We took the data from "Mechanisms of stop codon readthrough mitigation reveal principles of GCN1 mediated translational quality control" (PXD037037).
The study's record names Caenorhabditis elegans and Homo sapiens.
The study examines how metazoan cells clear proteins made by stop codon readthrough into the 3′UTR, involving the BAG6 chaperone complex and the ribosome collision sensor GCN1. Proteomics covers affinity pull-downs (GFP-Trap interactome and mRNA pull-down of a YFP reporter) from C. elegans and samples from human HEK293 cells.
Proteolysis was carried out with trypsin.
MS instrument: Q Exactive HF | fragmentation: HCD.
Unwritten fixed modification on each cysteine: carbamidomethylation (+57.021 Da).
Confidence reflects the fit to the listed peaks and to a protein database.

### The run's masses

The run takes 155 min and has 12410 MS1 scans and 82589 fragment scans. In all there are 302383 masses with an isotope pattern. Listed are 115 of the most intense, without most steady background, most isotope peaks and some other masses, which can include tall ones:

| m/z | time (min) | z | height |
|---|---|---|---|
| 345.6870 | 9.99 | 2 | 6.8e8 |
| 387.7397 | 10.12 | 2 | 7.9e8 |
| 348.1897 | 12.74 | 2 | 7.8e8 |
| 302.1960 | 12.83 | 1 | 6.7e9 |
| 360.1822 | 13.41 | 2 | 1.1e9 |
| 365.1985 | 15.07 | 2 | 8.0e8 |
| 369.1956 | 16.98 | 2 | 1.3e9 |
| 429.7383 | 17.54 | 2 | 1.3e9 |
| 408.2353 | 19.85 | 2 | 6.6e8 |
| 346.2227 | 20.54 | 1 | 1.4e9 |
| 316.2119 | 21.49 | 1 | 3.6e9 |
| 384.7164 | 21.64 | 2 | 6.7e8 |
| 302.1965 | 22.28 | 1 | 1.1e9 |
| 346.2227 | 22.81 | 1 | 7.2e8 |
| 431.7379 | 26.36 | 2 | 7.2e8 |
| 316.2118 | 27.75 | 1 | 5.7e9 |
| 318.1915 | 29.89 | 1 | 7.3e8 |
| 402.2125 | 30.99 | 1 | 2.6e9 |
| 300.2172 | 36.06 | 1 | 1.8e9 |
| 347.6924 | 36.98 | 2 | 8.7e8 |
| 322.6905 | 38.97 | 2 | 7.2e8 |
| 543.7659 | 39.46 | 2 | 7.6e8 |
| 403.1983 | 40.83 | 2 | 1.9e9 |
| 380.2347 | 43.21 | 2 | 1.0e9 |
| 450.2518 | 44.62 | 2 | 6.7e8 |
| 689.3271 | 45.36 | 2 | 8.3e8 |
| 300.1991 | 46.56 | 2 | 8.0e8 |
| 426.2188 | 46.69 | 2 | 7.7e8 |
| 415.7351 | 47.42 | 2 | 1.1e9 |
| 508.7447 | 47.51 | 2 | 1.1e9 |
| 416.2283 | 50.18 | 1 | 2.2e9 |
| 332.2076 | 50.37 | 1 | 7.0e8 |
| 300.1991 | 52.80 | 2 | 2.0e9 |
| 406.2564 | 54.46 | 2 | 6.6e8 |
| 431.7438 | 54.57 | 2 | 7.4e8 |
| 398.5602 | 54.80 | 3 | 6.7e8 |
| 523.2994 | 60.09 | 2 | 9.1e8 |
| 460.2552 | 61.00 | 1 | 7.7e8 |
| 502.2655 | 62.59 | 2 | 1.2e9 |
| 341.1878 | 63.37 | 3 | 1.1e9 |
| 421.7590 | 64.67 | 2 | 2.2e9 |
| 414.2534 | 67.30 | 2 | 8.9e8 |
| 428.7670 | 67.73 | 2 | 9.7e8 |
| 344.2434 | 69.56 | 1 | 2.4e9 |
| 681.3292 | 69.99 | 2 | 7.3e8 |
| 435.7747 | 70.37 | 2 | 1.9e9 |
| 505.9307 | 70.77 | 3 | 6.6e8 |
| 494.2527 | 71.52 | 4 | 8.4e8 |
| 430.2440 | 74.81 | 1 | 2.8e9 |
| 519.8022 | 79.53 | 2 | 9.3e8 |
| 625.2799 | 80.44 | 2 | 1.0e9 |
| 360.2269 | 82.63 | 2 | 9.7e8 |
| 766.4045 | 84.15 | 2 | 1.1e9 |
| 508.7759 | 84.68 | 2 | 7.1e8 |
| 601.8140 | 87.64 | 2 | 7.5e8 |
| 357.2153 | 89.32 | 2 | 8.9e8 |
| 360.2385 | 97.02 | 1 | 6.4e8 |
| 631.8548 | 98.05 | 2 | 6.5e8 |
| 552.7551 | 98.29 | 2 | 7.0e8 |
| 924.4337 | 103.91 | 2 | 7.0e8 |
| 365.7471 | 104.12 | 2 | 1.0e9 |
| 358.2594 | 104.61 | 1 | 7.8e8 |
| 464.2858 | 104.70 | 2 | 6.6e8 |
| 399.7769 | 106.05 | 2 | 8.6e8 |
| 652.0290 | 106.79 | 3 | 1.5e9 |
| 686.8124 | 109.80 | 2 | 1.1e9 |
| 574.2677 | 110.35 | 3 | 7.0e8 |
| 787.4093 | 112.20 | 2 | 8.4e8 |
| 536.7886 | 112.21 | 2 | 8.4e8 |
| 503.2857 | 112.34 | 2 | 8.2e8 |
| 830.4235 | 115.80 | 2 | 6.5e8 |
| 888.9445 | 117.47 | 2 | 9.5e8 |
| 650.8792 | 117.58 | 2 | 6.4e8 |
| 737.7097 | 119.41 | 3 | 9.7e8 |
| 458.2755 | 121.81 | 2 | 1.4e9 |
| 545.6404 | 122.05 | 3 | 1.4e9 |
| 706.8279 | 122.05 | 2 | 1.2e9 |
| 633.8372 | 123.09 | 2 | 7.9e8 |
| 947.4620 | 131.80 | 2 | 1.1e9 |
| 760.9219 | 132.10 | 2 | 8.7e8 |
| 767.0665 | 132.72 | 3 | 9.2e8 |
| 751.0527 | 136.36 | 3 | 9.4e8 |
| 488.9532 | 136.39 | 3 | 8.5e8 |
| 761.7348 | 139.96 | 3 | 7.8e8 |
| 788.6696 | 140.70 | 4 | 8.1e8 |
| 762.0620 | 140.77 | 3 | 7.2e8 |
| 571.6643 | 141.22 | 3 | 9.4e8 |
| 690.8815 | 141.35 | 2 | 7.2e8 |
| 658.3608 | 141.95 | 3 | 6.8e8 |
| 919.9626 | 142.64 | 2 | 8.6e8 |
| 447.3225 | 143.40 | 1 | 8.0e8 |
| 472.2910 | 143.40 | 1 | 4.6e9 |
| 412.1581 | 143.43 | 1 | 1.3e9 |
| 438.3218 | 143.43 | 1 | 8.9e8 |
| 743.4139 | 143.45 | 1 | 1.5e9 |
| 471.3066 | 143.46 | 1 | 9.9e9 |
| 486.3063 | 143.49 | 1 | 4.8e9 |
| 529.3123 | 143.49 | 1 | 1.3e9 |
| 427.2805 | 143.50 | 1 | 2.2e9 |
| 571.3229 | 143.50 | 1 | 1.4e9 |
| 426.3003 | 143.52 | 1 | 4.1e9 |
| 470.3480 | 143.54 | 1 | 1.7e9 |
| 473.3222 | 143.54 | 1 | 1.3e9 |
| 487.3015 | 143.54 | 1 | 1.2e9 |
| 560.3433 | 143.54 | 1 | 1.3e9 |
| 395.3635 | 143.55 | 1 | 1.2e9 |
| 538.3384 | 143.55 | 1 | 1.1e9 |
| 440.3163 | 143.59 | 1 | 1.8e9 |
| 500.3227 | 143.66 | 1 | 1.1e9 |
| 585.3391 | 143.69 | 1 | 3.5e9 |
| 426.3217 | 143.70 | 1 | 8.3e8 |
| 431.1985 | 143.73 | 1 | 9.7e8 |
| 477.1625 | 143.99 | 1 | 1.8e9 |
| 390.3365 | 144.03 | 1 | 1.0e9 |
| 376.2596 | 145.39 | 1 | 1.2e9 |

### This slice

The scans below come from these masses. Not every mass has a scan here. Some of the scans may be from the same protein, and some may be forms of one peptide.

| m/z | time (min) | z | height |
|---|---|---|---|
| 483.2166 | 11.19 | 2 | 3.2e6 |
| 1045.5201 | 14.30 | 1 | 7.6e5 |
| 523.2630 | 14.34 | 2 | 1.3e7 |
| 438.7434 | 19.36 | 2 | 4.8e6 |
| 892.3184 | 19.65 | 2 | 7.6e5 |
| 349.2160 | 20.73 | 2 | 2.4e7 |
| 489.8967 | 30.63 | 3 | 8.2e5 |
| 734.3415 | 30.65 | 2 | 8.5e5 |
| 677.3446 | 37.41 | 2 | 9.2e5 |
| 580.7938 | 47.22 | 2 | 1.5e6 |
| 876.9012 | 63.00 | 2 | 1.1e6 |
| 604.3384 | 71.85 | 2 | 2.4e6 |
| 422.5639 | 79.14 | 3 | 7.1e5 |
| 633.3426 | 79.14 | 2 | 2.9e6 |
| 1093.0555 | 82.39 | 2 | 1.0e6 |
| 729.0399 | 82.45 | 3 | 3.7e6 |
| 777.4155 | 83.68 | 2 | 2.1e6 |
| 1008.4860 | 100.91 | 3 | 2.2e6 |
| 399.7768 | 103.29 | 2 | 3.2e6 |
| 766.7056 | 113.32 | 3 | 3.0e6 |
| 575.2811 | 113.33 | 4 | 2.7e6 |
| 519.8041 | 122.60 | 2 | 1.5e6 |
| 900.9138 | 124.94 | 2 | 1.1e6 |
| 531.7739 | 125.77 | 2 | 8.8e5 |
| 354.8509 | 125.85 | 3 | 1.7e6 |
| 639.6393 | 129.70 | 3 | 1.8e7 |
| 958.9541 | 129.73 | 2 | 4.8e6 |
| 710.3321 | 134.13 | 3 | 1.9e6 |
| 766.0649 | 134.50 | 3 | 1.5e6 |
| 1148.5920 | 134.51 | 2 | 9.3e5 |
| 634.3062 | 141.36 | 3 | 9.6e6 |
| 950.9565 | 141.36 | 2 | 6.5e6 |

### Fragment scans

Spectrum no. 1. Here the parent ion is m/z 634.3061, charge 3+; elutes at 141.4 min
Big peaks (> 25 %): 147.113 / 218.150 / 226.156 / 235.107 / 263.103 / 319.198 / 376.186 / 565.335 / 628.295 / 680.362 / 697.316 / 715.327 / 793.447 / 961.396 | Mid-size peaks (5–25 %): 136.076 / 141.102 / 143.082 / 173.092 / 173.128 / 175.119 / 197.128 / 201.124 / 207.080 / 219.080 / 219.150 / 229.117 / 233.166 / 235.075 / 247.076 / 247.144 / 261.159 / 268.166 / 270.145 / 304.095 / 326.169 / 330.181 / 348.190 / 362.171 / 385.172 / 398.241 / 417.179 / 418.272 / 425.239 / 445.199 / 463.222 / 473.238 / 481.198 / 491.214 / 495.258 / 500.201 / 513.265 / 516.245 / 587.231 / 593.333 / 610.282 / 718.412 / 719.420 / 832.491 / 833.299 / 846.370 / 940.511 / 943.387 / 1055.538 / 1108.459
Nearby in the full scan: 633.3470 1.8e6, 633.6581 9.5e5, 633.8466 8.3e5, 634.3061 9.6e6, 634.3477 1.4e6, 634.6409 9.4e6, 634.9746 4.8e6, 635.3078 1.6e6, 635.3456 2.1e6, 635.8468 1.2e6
Annotation: 147.113 (y1 +K), 218.150 (y2 +A), 319.198 (y3 +T), 565.335 (y5 +FV), 680.362 (y6 +D), 793.447 (y7 +L), 940.511 (y8 +F), 1055.538 (y9 +D), 226.156 (b2 +KP), 398.241 (b4 +TA), 513.265 (b5 +D), 628.295 (b6 +D), 715.327 (b7 +S), 846.370 (b8 +M), 961.396 (b9 +D), 481.198 (b9^2+), 1108.459 (b10 +F), 201.124 (y2-NH3), 495.258 (b5-H2O), 610.282 (b6-H2O), 697.316 (b7-H2O), 943.387 (b9-H2O), 173.092 (internal-TA), 219.080 (internal-SM), 219.150 (internal-FV-CO), 229.117 (internal-LD), 233.166 (internal-FL-CO), 235.107 (internal-DF-CO), 247.076 (internal-MD), 247.144 (internal-FV), 261.159 (internal-FL), 263.103 (internal-DF), 270.145 (internal-PTA), 330.181 (internal-FVT-H2O), 348.190 (internal-FVT), 362.171 (internal-DFV), 376.186 (internal-DFL), 385.172 (internal-PTAD), 463.222 (internal-DFVT), 491.214 (internal-DFLD), 500.201 (internal-PTADD), 587.231 (internal-PTADDS)
First choice: KPTADDSMDFLDFVTAK (99%)
Protein: Nucleolar protein 16 (CELE_F49E2.5, A0A4V0IJD5)

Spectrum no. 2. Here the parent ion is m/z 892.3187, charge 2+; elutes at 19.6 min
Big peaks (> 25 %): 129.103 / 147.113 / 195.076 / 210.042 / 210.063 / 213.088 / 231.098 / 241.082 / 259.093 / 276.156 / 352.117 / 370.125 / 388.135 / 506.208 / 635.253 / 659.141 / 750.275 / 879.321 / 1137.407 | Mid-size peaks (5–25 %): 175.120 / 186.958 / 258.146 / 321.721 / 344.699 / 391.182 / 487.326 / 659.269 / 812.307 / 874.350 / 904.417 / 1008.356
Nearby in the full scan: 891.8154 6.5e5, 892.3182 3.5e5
Annotation: 147.113 (y1 +K), 276.156 (y2 +E), 391.182 (y3 +D), 506.208 (y4 +D), 635.253 (y5 +E), 750.275 (y6 +D), 879.321 (y7 +E), 1008.356 (y8 +E), 1137.407 (y9 +E), 259.093 (b2 +EE), 388.135 (b3 +E), 129.103 (y1-H2O), 258.146 (y2-H2O), 241.082 (b2-H2O), 370.125 (b3-H2O), 231.098 (a2)
First choice: EEEEEEEEDEDDEK as its M+1 isotope (99%)
Protein: Splicing factor Cactin (cacn-1, G5EG14)

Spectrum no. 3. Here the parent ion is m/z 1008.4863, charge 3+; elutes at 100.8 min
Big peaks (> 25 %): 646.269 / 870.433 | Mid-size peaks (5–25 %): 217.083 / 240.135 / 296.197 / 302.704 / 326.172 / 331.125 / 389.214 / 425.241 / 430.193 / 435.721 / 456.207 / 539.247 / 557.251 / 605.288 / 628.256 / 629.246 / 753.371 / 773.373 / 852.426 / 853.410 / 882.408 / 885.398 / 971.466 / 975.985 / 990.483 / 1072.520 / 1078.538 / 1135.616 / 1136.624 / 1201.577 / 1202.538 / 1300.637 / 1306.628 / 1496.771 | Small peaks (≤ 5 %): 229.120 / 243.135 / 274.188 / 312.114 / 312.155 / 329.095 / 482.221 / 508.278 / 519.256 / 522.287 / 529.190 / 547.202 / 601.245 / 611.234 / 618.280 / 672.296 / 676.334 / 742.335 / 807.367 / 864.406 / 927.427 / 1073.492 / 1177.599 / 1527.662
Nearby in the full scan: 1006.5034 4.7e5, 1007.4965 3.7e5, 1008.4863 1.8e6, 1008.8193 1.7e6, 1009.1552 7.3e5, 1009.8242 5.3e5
Annotation: 389.214 (y3 +NQK), 605.288 (y5 +SE), 676.334 (y6 +A), 773.373 (y7 +P), 870.433 (y8 +P), 435.721 (y8^2+), 971.466 (y9 +T), 1072.520 (y10 +T), 1201.577 (y11 +E), 1300.637 (y12 +V), 1496.771 (y14 +PV), 217.083 (b2 +SE), 547.202 (b5 +SEN), 646.269 (b6 +V), 885.398 (b9 +PAA), 1202.538 (b12 +SET), 1527.662 (b15 +PVE), 852.426 (y8-H2O), 853.410 (y8-NH3), 529.190 (b5-H2O), 628.256 (b6-H2O), 629.246 (b6-NH3), 229.120 (internal-VE), 240.135 (internal-PAA), 296.197 (internal-PVV), 326.172 (internal-PVE), 331.125 (internal-SEN), 425.241 (internal-VEPV), 430.193 (internal-SENV), 456.207 (internal-PAASE)
First choice: SESENVPAASETPVEPVVETTPPASENQK (99%)
Protein: Nucleolar protein 16 (CELE_F49E2.5, A0A4V0IJD5)

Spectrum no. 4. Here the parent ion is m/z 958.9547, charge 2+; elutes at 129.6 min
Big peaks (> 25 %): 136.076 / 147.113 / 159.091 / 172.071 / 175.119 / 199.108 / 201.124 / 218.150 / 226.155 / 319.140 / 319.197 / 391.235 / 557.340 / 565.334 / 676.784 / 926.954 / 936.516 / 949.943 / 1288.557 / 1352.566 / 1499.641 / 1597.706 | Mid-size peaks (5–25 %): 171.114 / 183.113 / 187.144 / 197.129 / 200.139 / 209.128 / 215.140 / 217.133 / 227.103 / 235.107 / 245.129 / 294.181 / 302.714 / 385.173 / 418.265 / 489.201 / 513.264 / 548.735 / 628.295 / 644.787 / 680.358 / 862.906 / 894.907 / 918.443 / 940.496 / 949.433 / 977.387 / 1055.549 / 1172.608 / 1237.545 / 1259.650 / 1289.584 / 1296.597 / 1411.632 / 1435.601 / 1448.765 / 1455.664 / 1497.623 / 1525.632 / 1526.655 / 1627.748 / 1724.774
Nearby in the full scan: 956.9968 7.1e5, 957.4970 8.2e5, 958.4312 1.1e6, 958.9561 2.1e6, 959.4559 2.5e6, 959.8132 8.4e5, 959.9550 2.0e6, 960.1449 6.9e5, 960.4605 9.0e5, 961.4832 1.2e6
Compared with scan 1, the neutral mass is about 16.00 Da heavier. Recurring here: scan 1's b6, y1, y2, y3, y5, y6, y8 and y9. Moved by the same mass, divided by the ion's charge: that scan's b9 to 977.387, b9^2+ to 489.201.
Annotation: 147.113 (y1 +K), 218.150 (y2 +A), 319.197 (y3 +T), 418.265 (y4 +V), 565.334 (y5 +F), 680.358 (y6 +D), 940.496 (y8 +FL), 1055.549 (y9 +D), 1289.584 (y11 +SM(+15.99)), 894.907 (y16^2+), 226.155 (b2 +KP), 513.264 (b5 +TAD), 628.295 (b6 +D), 977.387 (b9 +SM(+15.99)D), 489.201 (b9^2+), 1237.545 (b11 +FL), 1352.566 (b12 +D), 676.784 (b12^2+), 1499.641 (b13 +F), 200.139 (y2-H2O), 201.124 (y2-NH3), 1455.664 (y13-CH4SO), 1627.748 (y15-CH4SO), 862.906 (y16-CH4SO^2+), 209.128 (b2-NH3), 926.954 (prec-CH4SO^2+), 949.943 (prec-H2O^2+), 171.114 (internal-PT-CO), 199.108 (internal-PT), 385.173 (internal-PTAD)
First choice: KPTADDSM(+15.99)DFLDFVTAK (99%)
Protein: Nucleolar protein 16 (CELE_F49E2.5, A0A4V0IJD5)

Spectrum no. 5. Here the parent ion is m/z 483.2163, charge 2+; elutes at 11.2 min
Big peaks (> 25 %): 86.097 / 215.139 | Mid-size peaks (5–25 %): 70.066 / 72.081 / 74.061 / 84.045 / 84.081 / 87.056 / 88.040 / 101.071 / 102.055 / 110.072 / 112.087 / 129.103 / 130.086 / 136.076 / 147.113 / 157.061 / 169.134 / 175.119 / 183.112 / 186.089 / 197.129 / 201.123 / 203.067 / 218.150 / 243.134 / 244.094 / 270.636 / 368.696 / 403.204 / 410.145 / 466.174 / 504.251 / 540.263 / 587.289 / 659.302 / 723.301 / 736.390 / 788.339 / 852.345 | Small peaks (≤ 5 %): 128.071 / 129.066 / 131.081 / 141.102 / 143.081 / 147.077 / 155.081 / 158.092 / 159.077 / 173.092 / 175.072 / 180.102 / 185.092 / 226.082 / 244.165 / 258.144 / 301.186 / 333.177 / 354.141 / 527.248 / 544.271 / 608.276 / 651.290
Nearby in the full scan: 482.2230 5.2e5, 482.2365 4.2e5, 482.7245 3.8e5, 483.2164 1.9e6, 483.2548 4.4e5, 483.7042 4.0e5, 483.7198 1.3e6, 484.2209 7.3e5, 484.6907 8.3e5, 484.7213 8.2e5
Annotation: 147.113 (y1 +K), 218.150 (y2 +A), 333.177 (y3 +D), 608.276 (y5 +QM(+15.99)), 723.301 (y6 +D), 852.345 (y7 +E), 243.134 (b2 +LE), 129.103 (y1-H2O), 130.086 (y1-NH3), 201.123 (y2-NH3), 544.271 (y5-CH4SO), 659.302 (y6-CH4SO), 788.339 (y7-CH4SO), 215.139 (a2), 84.045 (imm. E-H2O), 84.081 (imm. K-NH3), 86.097 (imm. L/I), 88.040 (imm. D), 101.071 (imm. Q), 102.055 (imm. E)
First choice: LEDQM(+15.99)DAK (99%)
Protein: Splicing factor Cactin (cacn-1, G5EG14)

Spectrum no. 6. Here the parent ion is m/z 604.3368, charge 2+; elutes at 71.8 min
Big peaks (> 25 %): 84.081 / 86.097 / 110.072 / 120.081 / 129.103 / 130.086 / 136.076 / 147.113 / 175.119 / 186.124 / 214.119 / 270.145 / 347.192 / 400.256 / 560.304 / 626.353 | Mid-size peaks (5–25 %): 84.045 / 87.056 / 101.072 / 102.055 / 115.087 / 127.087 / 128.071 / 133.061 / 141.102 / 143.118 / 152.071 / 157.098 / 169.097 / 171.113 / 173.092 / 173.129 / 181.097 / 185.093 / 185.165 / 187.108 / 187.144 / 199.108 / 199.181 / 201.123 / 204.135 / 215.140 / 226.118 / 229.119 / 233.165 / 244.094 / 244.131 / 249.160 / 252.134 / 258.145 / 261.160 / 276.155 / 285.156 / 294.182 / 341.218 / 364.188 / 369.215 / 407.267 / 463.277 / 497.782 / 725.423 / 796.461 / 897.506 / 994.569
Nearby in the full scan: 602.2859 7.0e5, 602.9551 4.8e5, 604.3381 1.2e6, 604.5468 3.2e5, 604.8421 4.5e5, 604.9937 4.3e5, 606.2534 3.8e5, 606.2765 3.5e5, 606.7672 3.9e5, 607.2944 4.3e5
Annotation: 147.113 (y1 +K), 204.135 (y2 +G), 400.256 (y4 +PV), 626.353 (y6 +PE), 725.423 (y7 +V), 796.461 (y8 +A), 897.506 (y9 +T), 994.569 (y10 +P), 497.782 (y10^2+), 214.119 (b2 +NV), 129.103 (y1-H2O), 130.086 (y1-NH3), 187.108 (y2-NH3), 87.056 (a1), 186.124 (a2), 252.134 (internal-PTA-H2O), 270.145 (internal-PTA), 369.215 (internal-VPTA), 84.045 (imm. E-H2O), 84.081 (imm. K-NH3), 102.055 (imm. E)
First choice: NVPTAVPEPVGK (99%)
Protein: N-terminal acetyltransferase B complex subunit NAA25 homolog (cra-1, Q21986)

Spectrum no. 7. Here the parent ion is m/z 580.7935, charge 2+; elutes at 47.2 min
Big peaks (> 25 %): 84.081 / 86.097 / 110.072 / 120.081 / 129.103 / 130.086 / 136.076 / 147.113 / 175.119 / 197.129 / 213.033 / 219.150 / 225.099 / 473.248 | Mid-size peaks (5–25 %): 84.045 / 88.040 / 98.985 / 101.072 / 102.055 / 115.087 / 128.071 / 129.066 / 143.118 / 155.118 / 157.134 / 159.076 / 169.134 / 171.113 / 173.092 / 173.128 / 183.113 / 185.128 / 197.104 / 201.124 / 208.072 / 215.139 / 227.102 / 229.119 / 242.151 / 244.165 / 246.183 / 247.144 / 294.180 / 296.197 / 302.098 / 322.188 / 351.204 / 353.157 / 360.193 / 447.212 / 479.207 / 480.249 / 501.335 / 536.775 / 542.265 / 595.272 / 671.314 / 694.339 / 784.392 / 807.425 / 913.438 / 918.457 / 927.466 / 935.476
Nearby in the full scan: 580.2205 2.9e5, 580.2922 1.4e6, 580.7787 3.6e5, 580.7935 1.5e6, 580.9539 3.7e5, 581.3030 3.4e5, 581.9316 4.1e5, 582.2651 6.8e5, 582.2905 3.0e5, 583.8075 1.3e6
Annotation: 147.113 (y1 +K), 294.180 (y2 +F), 351.204 (y3 +G), 480.249 (y4 +E), 595.272 (y5 +D), 694.339 (y6 +V), 807.425 (y7 +L), 935.476 (y8 +Q), 536.775 (y9^2+ +H), 225.099 (b2 +SH), 353.157 (b3 +Q), 129.103 (y1-H2O), 130.086 (y1-NH3), 918.457 (y8-NH3), 197.104 (a2), 242.151 (internal-QL), 302.098 (internal-DEG), 84.045 (imm. E-H2O), 84.081 (imm. K-NH3), 86.097 (imm. L/I), 88.040 (imm. D), 101.072 (imm. Q), 102.055 (imm. E), 110.072 (imm. H), 120.081 (imm. F)
First choice: SHQLVDEGFK as its M+1 isotope (99%)
Protein: Serine/threonine-protein phosphatase 6 catalytic subunit (pph-6, Q09496)

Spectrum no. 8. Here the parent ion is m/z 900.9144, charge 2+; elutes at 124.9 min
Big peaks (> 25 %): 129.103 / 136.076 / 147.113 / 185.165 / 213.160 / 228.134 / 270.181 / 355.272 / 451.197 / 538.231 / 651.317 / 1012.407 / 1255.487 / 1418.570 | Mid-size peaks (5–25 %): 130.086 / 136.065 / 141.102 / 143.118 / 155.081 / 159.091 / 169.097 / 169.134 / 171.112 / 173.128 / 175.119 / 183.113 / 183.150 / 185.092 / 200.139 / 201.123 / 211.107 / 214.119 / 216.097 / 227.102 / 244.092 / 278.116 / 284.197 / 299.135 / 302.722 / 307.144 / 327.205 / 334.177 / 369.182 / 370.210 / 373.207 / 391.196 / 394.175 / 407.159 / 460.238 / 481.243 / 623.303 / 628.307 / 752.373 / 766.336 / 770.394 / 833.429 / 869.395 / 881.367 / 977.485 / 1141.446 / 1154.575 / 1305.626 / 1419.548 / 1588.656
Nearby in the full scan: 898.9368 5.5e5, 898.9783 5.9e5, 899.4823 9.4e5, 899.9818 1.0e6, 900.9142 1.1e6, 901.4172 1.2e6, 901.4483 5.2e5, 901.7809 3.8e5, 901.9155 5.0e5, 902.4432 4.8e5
Annotation: 147.113 (y1 +K), 307.144 (y2 +C), 394.175 (y3 +S), 451.197 (y4 +G), 538.231 (y5 +S), 651.317 (y6 +L), 766.336 (y7 +D), 881.367 (y8 +D), 1012.407 (y9 +M), 1141.446 (y10 +E), 1255.487 (y11 +N), 1418.570 (y12 +Y), 1588.656 (y14 +GL), 213.160 (b2 +VL), 270.181 (b3 +G), 129.103 (y1-H2O), 130.086 (y1-NH3), 185.165 (a2), 143.118 (internal-LG-CO), 171.112 (internal-LG), 173.128 (internal-LS-CO), 183.113 (internal-LS-H2O), 201.123 (internal-LS), 216.097 (internal-NE-CO), 244.092 (internal-NE), 278.116 (internal-YN), 284.197 (internal-LGL), 334.177 (internal-GLY), 391.196 (internal-LYN), 407.159 (internal-YNE), 136.076 (imm. Y)
First choice: VLGLYNEMDDLSGSCK (99%)
Protein: Nsp1_C domain-containing protein (npp-11, O01576)

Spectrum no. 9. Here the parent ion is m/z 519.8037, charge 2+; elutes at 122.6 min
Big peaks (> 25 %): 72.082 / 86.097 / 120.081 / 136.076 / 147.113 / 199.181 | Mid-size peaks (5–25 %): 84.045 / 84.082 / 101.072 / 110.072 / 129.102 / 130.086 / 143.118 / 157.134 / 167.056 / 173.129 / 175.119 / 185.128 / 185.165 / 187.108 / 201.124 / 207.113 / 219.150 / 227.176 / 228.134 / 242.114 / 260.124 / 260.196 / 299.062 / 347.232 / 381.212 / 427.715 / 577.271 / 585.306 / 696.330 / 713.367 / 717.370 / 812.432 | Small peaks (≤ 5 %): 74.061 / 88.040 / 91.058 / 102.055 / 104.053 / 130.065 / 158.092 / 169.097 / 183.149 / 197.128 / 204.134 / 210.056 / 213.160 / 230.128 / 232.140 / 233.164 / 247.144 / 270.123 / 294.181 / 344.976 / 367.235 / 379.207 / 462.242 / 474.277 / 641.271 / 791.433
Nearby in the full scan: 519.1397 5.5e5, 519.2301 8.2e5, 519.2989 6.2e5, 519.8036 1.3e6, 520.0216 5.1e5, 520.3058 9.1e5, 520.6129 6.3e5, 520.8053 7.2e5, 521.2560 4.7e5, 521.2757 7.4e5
Annotation: 147.113 (y1 +K), 294.181 (y2 +F), 381.212 (y3 +S), 585.306 (y5 +GF), 713.367 (y6 +Q), 812.432 (y7 +V), 227.176 (b2 +LI), 129.102 (y1-H2O), 130.086 (y1-NH3), 696.330 (y6-NH3), 199.181 (a2), 185.165 (internal-IV-CO), 213.160 (internal-IV), 228.134 (internal-VQ), 72.082 (imm. V), 84.045 (imm. Q-NH3), 84.082 (imm. K-NH3), 86.097 (imm. L/I), 101.072 (imm. Q), 120.081 (imm. F)
First choice: LIVQGFSFK (99%)
Protein: Calcipressin-like protein (rcan-1, P53806)

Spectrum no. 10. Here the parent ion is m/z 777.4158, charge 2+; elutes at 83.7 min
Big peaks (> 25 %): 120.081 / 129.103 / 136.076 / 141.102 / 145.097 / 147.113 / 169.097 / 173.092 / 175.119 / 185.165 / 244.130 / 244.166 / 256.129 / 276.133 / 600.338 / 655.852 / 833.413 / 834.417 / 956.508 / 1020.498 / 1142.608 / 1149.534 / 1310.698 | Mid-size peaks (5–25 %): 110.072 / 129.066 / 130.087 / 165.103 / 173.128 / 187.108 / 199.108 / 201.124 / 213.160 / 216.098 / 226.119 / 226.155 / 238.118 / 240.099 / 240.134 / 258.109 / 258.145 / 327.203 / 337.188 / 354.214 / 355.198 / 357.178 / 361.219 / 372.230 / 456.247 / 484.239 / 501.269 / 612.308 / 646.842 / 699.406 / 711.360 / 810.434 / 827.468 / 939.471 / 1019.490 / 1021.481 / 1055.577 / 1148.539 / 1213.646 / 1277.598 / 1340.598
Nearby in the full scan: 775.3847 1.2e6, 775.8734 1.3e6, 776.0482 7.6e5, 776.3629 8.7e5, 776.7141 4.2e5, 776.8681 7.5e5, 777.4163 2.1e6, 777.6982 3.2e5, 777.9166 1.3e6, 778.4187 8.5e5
Annotation: 147.113 (y1 +K), 244.166 (y2 +P), 501.269 (y4 +EQ), 600.338 (y5 +V), 699.406 (y6 +V), 827.468 (y7 +Q), 956.508 (y8 +E), 1055.577 (y9 +V), 1142.608 (y10 +S), 1213.646 (y11 +A), 1310.698 (y12 +P), 655.852 (y12^2+), 173.092 (b2 +TA), 244.130 (b3 +A), 129.103 (y1-H2O), 130.087 (y1-NH3), 226.155 (y2-H2O), 354.214 (y3-H2O), 355.198 (y3-NH3), 484.239 (y4-NH3), 810.434 (y7-NH3), 646.842 (y12-H2O^2+), 226.119 (b3-H2O), 145.097 (a2), 238.118 (internal-PAS-H2O), 240.134 (internal-AAP), 256.129 (internal-PAS), 258.145 (internal-ASV), 327.203 (internal-QVV), 357.178 (internal-VEQ), 456.247 (internal-VEQV)
First choice: TAAPASVEQVVEQPK (99%)
Protein: Nucleolar protein 16 (CELE_F49E2.5, A0A4V0IJD5)

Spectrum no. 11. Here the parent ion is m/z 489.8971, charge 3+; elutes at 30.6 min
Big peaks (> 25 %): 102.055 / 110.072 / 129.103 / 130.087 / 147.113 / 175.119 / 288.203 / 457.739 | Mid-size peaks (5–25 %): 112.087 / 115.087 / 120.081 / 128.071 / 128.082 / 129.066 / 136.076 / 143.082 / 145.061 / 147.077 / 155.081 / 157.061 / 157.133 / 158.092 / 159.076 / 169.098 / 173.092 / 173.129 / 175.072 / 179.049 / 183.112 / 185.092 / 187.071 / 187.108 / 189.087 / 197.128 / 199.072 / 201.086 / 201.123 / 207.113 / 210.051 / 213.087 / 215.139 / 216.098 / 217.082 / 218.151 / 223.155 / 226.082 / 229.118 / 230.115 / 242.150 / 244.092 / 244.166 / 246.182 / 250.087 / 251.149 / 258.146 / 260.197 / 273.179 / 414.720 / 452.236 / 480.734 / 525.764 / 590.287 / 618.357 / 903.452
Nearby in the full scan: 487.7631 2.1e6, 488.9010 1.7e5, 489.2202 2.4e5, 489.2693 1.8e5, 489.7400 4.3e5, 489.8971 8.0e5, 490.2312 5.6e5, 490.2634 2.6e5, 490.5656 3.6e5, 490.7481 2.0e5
Annotation: 147.113 (y1 +K), 218.151 (y2 +A), 903.452 (y8), 452.236 (y8^2+), 525.764 (y9^2+ +F), 590.287 (y10^2+ +E), 175.072 (b2 +SS), 129.103 (y1-H2O), 130.087 (y1-NH3), 201.123 (y2-NH3), 157.061 (b2-H2O), 147.077 (a2), 102.055 (imm. E), 112.087 (imm. R-NH3), 120.081 (imm. F)
First choice: SSNEFSTRPDEAK (99%)
Protein: Ribosome-recycling factor, mitochondrial (mrrf-1, P91478)

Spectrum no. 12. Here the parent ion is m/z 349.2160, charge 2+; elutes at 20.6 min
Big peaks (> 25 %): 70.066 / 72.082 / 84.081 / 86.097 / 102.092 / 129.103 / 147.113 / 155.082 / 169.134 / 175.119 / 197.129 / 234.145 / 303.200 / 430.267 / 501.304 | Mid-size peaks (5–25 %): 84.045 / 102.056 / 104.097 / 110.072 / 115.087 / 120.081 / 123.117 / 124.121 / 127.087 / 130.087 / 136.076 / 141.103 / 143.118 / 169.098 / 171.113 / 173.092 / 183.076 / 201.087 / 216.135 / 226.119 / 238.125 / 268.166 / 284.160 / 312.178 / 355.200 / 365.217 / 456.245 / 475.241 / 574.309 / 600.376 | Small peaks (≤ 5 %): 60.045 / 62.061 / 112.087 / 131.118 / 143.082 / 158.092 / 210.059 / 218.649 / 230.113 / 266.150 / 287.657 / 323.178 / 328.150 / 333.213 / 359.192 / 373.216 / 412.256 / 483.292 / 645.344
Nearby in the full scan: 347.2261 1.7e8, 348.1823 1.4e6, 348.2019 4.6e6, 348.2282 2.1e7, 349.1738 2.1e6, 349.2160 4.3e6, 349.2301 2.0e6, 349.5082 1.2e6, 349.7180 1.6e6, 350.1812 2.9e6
Annotation: 147.113 (y1 +K), 234.145 (y2 +S), 333.213 (y3 +V), 430.267 (y4 +P), 501.304 (y5 +A), 600.376 (y6 +V), 197.129 (b2 +PV), 268.166 (b3 +A), 365.217 (b4 +P), 129.103 (y1-H2O), 130.087 (y1-NH3), 216.135 (y2-H2O), 412.256 (y4-H2O), 483.292 (y5-H2O), 169.134 (a2), 141.103 (internal-AP-CO), 143.118 (internal-VA-CO), 169.098 (internal-AP), 171.113 (internal-VA), 266.150 (internal-PVS-H2O), 284.160 (internal-PVS), 355.200 (internal-APVS), 60.045 (imm. S), 70.066 (imm. P), 72.082 (imm. V), 84.081 (imm. K-NH3)
First choice: PVAPVSK (99%)
Protein: Nucleolar protein 16 (CELE_F49E2.5, A0A4V0IJD5)

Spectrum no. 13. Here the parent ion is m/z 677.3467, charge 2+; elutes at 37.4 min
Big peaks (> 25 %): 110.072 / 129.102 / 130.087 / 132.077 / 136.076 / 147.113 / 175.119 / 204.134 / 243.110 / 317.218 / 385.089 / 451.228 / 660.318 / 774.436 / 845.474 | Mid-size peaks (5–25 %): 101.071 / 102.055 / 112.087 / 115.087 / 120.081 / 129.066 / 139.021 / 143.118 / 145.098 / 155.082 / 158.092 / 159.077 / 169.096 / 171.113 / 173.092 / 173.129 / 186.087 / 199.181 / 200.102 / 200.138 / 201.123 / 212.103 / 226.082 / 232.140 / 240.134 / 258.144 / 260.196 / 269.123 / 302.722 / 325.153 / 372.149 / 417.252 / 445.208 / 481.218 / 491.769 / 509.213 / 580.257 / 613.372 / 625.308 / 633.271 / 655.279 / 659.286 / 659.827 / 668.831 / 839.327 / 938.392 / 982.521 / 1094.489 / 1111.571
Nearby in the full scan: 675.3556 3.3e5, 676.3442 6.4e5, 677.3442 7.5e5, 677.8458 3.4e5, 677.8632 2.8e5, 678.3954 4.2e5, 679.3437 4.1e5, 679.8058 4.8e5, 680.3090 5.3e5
Annotation: 147.113 (y1 +K), 260.196 (y2 +L), 317.218 (y3 +G), 774.436 (y8), 845.474 (y9 +A), 982.521 (y10 +H), 491.769 (y10^2+), 1111.571 (y11 +E), 243.110 (b2 +NQ), 372.149 (b3 +E), 509.213 (b4 +H), 839.327 (b8), 938.392 (b9 +V), 1094.489 (b11 +VG), 129.102 (y1-H2O), 130.087 (y1-NH3), 226.082 (b2-NH3), 481.218 (a4), 668.831 (prec-NH3^2+), 101.071 (imm. Q), 102.055 (imm. E), 110.072 (imm. H)
First choice: NQEHASGDVVGLK (99%)
Protein: Zygote defective protein 12 (zyg-12, Q23529)

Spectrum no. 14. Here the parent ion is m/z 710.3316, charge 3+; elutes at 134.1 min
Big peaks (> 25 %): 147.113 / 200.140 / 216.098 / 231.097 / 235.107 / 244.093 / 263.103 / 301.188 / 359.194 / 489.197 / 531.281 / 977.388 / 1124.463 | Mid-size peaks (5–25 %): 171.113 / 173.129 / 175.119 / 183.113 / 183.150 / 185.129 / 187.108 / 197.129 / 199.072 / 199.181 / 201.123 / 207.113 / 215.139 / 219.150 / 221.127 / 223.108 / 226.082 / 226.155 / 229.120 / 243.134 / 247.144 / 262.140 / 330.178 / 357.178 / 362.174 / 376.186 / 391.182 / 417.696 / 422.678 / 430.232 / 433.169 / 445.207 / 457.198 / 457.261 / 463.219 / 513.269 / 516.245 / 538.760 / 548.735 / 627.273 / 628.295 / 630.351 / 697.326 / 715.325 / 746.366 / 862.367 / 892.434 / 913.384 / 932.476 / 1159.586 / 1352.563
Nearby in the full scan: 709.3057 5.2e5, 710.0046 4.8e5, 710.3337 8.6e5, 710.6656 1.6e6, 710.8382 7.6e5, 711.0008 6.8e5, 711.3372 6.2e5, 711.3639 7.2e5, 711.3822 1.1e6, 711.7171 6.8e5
Against scan 4, this peptide measures about 212.08 Da heavier. The peaks in common include that scan's b2, b5, b6, b9, b9^2+ and b12. Shifted by that mass: that scan's y1 to 359.194 (y3 here), y2 to 430.232 (y4 here), y3 to 531.281 (y5 here), y4 to 630.351 (y6 here), y6 to 892.434 (y8 here).
Annotation: 231.097 (y2 +PD), 359.194 (y3 +K), 430.232 (y4 +A), 531.281 (y5 +T), 630.351 (y6 +V), 892.434 (y8 +DF), 226.155 (b2 +KP), 513.269 (b5 +TAD), 628.295 (b6 +D), 715.325 (b7 +S), 862.367 (b8 +M(+15.99)), 977.388 (b9 +D), 489.197 (b9^2+), 1124.463 (b10 +F), 1352.563 (b12 +LD), 697.326 (b7-H2O), 422.678 (b8-H2O^2+), 301.188 (internal-TAK), 362.174 (internal-DFV), 376.186 (internal-DFL), 463.219 (internal-DFVT)
First choice: KPTADDSM(+15.99)DFLDFVTAKPD (99%)
Protein: Nucleolar protein 16 (CELE_F49E2.5, A0A4V0IJD5)

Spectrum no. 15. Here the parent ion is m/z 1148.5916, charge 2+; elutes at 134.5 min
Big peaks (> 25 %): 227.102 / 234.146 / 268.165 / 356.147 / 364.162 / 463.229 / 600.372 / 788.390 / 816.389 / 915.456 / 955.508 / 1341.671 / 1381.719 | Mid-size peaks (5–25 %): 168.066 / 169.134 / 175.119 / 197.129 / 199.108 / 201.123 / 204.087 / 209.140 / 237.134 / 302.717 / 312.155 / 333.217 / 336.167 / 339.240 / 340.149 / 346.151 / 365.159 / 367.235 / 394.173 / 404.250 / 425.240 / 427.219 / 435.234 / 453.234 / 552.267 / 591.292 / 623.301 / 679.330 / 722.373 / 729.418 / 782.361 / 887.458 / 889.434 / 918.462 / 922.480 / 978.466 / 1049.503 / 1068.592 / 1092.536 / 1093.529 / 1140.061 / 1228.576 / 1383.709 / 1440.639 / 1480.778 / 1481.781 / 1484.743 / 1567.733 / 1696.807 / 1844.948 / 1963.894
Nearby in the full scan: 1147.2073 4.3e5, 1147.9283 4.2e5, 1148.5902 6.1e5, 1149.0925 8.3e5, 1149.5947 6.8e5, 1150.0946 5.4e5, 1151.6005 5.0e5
Annotation: 234.146 (y2 +SK), 333.217 (y3 +V), 404.250 (y4 +A), 600.372 (y6 +PV), 729.418 (y7 +E), 955.508 (y9 +PE), 1068.592 (y10 +I), 1381.719 (y13 +PSE), 1480.778 (y14 +V), 922.480 (y17^2+ +PEH), 340.149 (b3 +(-17.03)-QEV), 453.234 (b4 +L), 679.330 (b6 +PE), 816.389 (b7 +H), 915.456 (b8 +V), 1228.576 (b11 +PSE), 1341.671 (b12 +I), 1696.807 (b15 +PEE), 312.155 (a3), 425.240 (a4), 788.390 (a7), 887.458 (a8), 169.134 (internal-VP-CO), 197.129 (internal-VP), 199.108 (internal-PE-CO), 209.140 (internal-HV-CO), 227.102 (internal-PE), 237.134 (internal-HV), 268.165 (internal-PVA), 346.151 (internal-PEH-H2O), 356.147 (internal-PEE), 364.162 (internal-PEH), 367.235 (internal-PVAV), 427.219 (internal-PSEI), 463.229 (internal-PEHV), 552.267 (internal-PEEPV), 623.301 (internal-PEEPVA), 1481.781 (y14 M+1)
First choice: (-17.03)-QEVLPEHVPSEIPEEPVAVSK (99%)
Protein: Nucleolar protein 16 (CELE_F49E2.5, A0A4V0IJD5)

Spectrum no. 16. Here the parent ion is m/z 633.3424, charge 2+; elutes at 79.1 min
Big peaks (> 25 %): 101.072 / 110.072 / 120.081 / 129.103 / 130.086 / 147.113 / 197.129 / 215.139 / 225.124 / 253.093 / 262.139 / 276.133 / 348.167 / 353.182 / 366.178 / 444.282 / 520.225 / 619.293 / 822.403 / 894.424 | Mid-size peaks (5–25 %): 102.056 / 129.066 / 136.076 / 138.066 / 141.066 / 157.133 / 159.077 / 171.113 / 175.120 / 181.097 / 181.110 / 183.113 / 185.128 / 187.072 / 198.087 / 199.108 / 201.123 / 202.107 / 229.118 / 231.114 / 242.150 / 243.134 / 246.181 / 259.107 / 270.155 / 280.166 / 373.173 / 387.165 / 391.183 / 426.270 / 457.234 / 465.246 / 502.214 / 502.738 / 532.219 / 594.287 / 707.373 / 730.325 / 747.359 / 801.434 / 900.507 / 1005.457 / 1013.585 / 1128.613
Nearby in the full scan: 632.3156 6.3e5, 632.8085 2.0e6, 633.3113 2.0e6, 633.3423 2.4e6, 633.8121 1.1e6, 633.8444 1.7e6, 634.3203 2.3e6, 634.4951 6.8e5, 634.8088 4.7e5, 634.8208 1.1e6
Annotation: 147.113 (y1 +K), 246.181 (y2 +V), 444.282 (y4 +PT), 801.434 (y7 +EID), 900.507 (y8 +V), 1013.585 (y9 +I), 1128.613 (y10 +D), 253.093 (b2 +HD), 366.178 (b3 +I), 465.246 (b4 +V), 594.287 (b5 +E), 707.373 (b6 +I), 822.403 (b7 +D), 129.103 (y1-H2O), 130.086 (y1-NH3), 426.270 (y4-H2O), 348.167 (b3-H2O), 102.056 (imm. E), 110.072 (imm. H)
First choice: HDIVEIDPTVK (99%)
Protein: Nucleolar protein 16 (CELE_F49E2.5, A0A4V0IJD5)
Probably co-isolated: ELQFQVEEDK, charge 2, m/z 632.81; its peaks: 243.134 (b2), 262.139 (y2), 391.183 (y3), 520.225 (y4), 619.293 (y5), 894.424 (y7)

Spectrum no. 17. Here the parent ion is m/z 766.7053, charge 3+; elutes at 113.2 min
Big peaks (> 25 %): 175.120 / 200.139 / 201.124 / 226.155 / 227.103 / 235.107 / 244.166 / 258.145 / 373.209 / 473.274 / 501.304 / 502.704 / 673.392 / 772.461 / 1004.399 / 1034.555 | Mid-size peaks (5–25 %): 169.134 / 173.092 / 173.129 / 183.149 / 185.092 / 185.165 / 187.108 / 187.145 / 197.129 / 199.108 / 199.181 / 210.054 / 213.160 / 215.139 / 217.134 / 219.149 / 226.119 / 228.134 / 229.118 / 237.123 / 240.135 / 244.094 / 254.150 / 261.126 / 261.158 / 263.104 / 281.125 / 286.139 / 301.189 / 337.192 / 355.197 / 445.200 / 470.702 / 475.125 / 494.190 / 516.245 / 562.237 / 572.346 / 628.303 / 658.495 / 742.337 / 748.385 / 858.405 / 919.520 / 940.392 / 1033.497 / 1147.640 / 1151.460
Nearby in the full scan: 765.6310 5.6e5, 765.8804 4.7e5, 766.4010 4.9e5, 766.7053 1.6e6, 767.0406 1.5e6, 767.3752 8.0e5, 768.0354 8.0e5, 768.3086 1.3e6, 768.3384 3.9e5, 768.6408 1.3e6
Annotation: 373.209 (y3 +PEK), 187.108 (y3^2+), 501.304 (y4 +K), 572.346 (y5 +A), 673.392 (y6 +T), 337.192 (y6^2+), 772.461 (y7 +V), 919.520 (y8 +F), 1034.555 (y9 +D), 1147.640 (y10 +L), 226.155 (b2 +KP), 628.303 (b6), 742.337 (b7 +N), 1004.399 (b9 +M(+15.99)D), 502.704 (b9^2+), 1151.460 (b10 +F), 258.145 (y2-H2O), 355.197 (y3-H2O), 494.190 (b9-NH3^2+), 173.092 (internal-TA), 173.129 (internal-VT-CO), 199.108 (internal-PT), 200.139 (internal-AK), 201.124 (internal-VT), 227.103 (internal-PE), 229.118 (internal-LD), 235.107 (internal-DF-CO), 261.158 (internal-FL), 263.104 (internal-DF), 301.189 (internal-TAK)
First choice: KPTADDNM(+15.99)DFLDFVTAKPEK (99%)
Protein: Nucleolar protein 16 (CELE_F49E2.5, A0A4V0IJD5)

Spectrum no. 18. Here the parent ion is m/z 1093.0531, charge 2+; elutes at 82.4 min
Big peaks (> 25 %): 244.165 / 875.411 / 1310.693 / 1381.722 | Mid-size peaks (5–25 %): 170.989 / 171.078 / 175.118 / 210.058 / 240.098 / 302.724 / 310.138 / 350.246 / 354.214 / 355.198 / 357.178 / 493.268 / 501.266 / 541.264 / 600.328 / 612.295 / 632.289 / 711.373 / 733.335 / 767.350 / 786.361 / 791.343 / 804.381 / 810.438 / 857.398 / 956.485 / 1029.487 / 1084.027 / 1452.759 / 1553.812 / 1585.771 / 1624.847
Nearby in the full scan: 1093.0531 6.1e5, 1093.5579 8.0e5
Compared with scan 10, this peptide measures about 631.27 Da heavier. Shared peaks include that scan's y2, y4, y5 and y12. Shifted by that mass: scan 10's b2 to 804.381 (b8 here), b3 to 875.411 (b9 here).
Annotation: 244.165 (y2 +PK), 501.266 (y4 +EQ), 600.328 (y5 +V), 1310.693 (y12), 1381.722 (y13 +A), 1452.759 (y14 +A), 1553.812 (y15 +T), 1624.847 (y16 +A), 632.289 (b6), 733.335 (b7 +T), 804.381 (b8 +A), 875.411 (b9 +A), 1585.771 (b16), 354.214 (y3-H2O), 355.198 (y3-NH3), 810.438 (y7-NH3), 786.361 (b8-H2O), 857.398 (b9-H2O), 357.178 (internal-VEQ), 612.295 (internal-PASVEQ)
First choice: KSESEATAAPASVEQVVEQPK (90%)
Protein: Nucleolar protein 16 (CELE_F49E2.5, A0A4V0IJD5)

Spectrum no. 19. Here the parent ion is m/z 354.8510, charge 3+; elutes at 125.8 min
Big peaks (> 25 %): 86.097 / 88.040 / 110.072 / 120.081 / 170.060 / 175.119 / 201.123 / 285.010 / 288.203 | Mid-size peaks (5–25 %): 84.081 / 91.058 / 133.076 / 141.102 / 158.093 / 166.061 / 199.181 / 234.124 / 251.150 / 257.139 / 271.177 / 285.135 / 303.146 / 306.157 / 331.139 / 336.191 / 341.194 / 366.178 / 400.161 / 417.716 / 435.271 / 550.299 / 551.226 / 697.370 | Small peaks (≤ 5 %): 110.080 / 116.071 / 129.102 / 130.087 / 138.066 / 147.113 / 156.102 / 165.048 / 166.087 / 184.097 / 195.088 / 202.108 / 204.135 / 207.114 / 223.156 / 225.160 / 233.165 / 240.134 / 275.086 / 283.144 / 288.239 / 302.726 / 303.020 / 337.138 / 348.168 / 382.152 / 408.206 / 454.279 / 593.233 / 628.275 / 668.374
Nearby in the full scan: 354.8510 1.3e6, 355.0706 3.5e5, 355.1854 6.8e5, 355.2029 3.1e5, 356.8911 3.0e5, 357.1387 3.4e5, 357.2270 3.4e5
Annotation: 175.119 (y1 +R), 288.203 (y2 +L), 435.271 (y3 +F), 550.299 (y4 +D), 697.370 (y5 +F), 417.716 (y6^2+ +H), 366.178 (b3 +DIH), 628.275 (b5 +FD), 158.093 (y1-NH3), 271.177 (y2-NH3), 348.168 (b3-H2O), 88.040 (a1), 201.123 (a2), 223.156 (internal-IH-CO), 251.150 (internal-IH), 257.139 (internal-HF-CO), 285.135 (internal-HF), 400.161 (internal-HFD), 86.097 (imm. L/I), 110.072 (imm. H), 120.081 (imm. F)
First choice: DIHFDFLR (99%)
Protein: Calcipressin-like protein (rcan-1, P53806)

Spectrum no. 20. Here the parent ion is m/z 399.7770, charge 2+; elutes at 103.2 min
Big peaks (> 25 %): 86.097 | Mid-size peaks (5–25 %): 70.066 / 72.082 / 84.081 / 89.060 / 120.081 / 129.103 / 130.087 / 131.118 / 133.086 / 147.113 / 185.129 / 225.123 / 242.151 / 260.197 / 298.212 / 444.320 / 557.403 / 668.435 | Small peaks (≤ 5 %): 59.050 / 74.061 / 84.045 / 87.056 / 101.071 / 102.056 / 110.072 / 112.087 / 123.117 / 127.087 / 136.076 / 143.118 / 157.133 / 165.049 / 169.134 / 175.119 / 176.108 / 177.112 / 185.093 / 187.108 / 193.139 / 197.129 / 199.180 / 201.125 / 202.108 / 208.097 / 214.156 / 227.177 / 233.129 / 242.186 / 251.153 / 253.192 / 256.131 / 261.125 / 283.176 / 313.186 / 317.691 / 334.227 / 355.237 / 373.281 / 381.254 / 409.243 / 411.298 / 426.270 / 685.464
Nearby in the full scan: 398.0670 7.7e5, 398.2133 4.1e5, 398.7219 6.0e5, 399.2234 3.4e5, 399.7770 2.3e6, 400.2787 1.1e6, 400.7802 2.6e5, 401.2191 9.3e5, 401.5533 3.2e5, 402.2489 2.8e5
Annotation: 147.113 (y1 +K), 260.197 (y2 +I), 373.281 (y3 +I), 444.320 (y4 +A), 557.403 (y5 +L), 685.464 (y6 +Q), 242.151 (b2 +LQ), 355.237 (b3 +L), 426.270 (b4 +A), 129.103 (y1-H2O), 130.087 (y1-NH3), 242.186 (y2-H2O), 668.435 (y6-NH3), 225.123 (b2-NH3), 409.243 (b4-NH3), 214.156 (a2), 157.133 (internal-LA-CO), 185.129 (internal-LA), 199.180 (internal-II-CO), 227.177 (internal-II), 298.212 (internal-LAI), 313.186 (internal-QLA), 411.298 (internal-LAII), 84.045 (imm. Q-NH3), 84.081 (imm. K-NH3), 86.097 (imm. L/I), 101.071 (imm. Q)
First choice: LQLAIIK (99%)
Protein: Splicing factor Cactin (cacn-1, G5EG14)

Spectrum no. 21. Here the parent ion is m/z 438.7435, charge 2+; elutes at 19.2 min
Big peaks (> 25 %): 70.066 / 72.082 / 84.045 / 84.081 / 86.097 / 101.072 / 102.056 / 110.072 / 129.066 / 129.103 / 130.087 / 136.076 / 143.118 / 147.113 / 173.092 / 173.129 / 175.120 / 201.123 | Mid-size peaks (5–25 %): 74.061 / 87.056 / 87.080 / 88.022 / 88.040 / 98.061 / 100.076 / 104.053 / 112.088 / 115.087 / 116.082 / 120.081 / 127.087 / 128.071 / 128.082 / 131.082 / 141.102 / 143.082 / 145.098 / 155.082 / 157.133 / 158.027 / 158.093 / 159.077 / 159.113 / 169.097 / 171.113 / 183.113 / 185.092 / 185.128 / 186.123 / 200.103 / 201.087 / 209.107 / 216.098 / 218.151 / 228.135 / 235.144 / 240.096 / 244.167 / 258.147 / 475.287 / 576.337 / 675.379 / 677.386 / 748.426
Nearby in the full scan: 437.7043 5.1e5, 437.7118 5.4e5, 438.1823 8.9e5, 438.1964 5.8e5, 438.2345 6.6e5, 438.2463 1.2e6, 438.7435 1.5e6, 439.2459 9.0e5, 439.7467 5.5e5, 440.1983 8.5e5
Annotation: 147.113 (y1 +K), 475.287 (y5), 576.337 (y6 +T), 677.386 (y7 +T), 748.426 (y8 +A), 129.066 (b2 +GA), 200.103 (b3 +A), 129.103 (y1-H2O), 130.087 (y1-NH3), 101.072 (a2), 216.098 (internal-SAG), 74.061 (imm. T), 84.081 (imm. K-NH3), 86.097 (imm. L/I)
First choice: GAATTSAGLK (99%)
Protein: Nsp1_C domain-containing protein (npp-11, O01576)

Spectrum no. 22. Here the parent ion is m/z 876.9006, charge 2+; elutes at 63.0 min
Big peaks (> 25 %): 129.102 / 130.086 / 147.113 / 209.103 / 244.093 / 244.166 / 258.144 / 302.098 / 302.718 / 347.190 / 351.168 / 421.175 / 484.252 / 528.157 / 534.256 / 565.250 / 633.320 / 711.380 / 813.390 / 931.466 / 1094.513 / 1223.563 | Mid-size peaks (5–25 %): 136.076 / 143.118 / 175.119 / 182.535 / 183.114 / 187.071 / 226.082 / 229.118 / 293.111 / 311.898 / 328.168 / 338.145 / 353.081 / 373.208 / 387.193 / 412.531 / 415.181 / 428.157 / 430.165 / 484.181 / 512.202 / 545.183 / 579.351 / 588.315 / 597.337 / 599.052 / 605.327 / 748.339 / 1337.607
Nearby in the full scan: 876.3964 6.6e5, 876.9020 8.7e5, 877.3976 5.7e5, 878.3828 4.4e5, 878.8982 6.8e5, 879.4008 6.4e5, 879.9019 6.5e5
Annotation: no assignments
First choice: unknown

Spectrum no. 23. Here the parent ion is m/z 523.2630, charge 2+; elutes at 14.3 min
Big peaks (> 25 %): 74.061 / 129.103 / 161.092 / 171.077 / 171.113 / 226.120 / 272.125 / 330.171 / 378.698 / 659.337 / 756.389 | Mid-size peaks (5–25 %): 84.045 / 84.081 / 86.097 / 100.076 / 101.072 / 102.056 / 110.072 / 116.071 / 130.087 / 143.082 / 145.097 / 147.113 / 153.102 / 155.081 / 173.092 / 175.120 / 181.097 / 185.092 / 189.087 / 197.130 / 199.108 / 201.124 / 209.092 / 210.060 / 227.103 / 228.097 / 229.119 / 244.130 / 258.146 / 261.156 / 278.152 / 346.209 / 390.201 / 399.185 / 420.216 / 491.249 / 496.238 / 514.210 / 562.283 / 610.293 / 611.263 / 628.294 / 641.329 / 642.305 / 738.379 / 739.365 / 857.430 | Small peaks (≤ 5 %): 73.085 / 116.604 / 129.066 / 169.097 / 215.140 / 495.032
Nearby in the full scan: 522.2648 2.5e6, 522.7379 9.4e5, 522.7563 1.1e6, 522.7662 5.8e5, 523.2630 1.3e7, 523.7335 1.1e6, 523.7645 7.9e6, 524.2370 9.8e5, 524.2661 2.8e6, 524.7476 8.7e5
Annotation: 147.113 (y1 +K), 261.156 (y2 +N), 390.201 (y3 +E), 491.249 (y4 +T), 562.283 (y5 +A), 659.337 (y6 +P), 330.171 (y6^2+), 756.389 (y7 +P), 378.698 (y7^2+), 857.430 (y8 +T), 189.087 (b2 +ST), 129.103 (y1-H2O), 130.087 (y1-NH3), 244.130 (y2-NH3), 641.329 (y6-H2O), 642.305 (y6-NH3), 738.379 (y7-H2O), 739.365 (y7-NH3), 420.216 (y8-H2O^2+), 171.077 (b2-H2O), 272.125 (b3-H2O), 161.092 (a2), 145.097 (internal-AT-CO), 155.081 (internal-AT-H2O), 169.097 (internal-PA), 171.113 (internal-TP-CO), 173.092 (internal-AT), 181.097 (internal-TP-H2O), 199.108 (internal-TP), 399.185 (internal-PATE), 496.238 (internal-PPATE), 74.061 (imm. T), 84.045 (imm. E-H2O), 84.081 (imm. K-NH3), 102.056 (imm. E)
First choice: STTPPATENK (99%)
Protein: Nucleolar protein 16 (CELE_F49E2.5, A0A4V0IJD5)

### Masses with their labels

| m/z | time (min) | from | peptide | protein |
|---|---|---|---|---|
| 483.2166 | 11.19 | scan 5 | LEDQM(+15.99)DAK | cacn-1 |
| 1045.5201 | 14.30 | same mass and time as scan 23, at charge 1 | STTPPATENK | Nucleolar protein 16 (A0A4V0IJD5) |
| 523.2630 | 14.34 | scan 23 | STTPPATENK | Nucleolar protein 16 (A0A4V0IJD5) |
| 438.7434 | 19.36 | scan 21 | GAATTSAGLK | npp-11 |
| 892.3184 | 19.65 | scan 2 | EEEEEEEEDEDDEK as its M+1 isotope | cacn-1 |
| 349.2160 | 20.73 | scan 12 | PVAPVSK | Nucleolar protein 16 (A0A4V0IJD5) |
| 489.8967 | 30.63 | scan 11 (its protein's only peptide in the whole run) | SSNEFSTRPDEAK | mrrf-1 (rests on one peptide) |
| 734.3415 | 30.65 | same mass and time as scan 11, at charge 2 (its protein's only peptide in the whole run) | SSNEFSTRPDEAK | mrrf-1 (rests on one peptide) |
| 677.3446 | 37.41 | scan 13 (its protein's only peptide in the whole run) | NQEHASGDVVGLK | zyg-12 (rests on one peptide) |
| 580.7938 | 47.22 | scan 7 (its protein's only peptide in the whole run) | SHQLVDEGFK as its M+1 isotope | pph-6 (rests on one peptide) |
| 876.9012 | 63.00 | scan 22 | not assigned | - |
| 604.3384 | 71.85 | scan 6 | NVPTAVPEPVGK | cra-1 |
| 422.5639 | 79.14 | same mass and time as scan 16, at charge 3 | HDIVEIDPTVK | Nucleolar protein 16 (A0A4V0IJD5) |
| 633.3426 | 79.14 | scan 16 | HDIVEIDPTVK | Nucleolar protein 16 (A0A4V0IJD5) |
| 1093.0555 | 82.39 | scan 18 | KSESEATAAPASVEQVVEQPK | Nucleolar protein 16 (A0A4V0IJD5) |
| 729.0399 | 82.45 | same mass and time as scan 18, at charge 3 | KSESEATAAPASVEQVVEQPK | Nucleolar protein 16 (A0A4V0IJD5) |
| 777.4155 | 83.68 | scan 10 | TAAPASVEQVVEQPK | Nucleolar protein 16 (A0A4V0IJD5) |
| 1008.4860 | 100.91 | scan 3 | SESENVPAASETPVEPVVETTPPASENQK | Nucleolar protein 16 (A0A4V0IJD5) |
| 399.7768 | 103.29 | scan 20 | LQLAIIK | cacn-1 |
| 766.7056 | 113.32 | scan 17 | KPTADDNM(+15.99)DFLDFVTAKPEK | Nucleolar protein 16 (A0A4V0IJD5) |
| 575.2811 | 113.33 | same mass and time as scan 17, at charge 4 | KPTADDNM(+15.99)DFLDFVTAKPEK | Nucleolar protein 16 (A0A4V0IJD5) |
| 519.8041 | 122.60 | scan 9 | LIVQGFSFK | rcan-1 |
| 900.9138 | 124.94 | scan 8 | VLGLYNEMDDLSGSCK | npp-11 |
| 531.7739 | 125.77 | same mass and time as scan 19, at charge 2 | DIHFDFLR | rcan-1 |
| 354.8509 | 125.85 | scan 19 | DIHFDFLR | rcan-1 |
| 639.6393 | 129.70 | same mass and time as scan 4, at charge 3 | KPTADDSM(+15.99)DFLDFVTAK | Nucleolar protein 16 (A0A4V0IJD5) |
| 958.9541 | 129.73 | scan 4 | KPTADDSM(+15.99)DFLDFVTAK | Nucleolar protein 16 (A0A4V0IJD5) |
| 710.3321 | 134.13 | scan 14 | KPTADDSM(+15.99)DFLDFVTAKPD | Nucleolar protein 16 (A0A4V0IJD5) |
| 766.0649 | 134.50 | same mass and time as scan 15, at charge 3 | (-17.03)-QEVLPEHVPSEIPEEPVAVSK | Nucleolar protein 16 (A0A4V0IJD5) |
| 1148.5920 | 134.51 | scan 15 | (-17.03)-QEVLPEHVPSEIPEEPVAVSK | Nucleolar protein 16 (A0A4V0IJD5) |
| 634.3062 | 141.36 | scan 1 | KPTADDSMDFLDFVTAK | Nucleolar protein 16 (A0A4V0IJD5) |
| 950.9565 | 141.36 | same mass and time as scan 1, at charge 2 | KPTADDSMDFLDFVTAK | Nucleolar protein 16 (A0A4V0IJD5) |

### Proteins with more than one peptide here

- Scans 1, 3, 4, 10, 12, 14, 15, 16, 17, 18 and 23: 10 peptides of Nucleolar protein 16 (CELE_F49E2.5, A0A4V0IJD5). These scans cover residues 222-242, 266-294, 368-377, 448-466, 671-691, 812-838 and 1154-1164 of its 1285 residues.
- Scans 2, 5 and 20: 3 peptides of Splicing factor Cactin (cacn-1, G5EG14). These scans cover residues 309-316, 353-359 and 389-402 of its 657 residues.
- Scans 8 and 21: 2 peptides of Nsp1_C domain-containing protein (npp-11, O01576). These scans cover residues 570-579 and 648-663 of its 805 residues.
- Scans 9 and 19: 2 peptides of Calcipressin-like protein (rcan-1, P53806). These scans cover residues 61-68 and 88-96 of its 207 residues.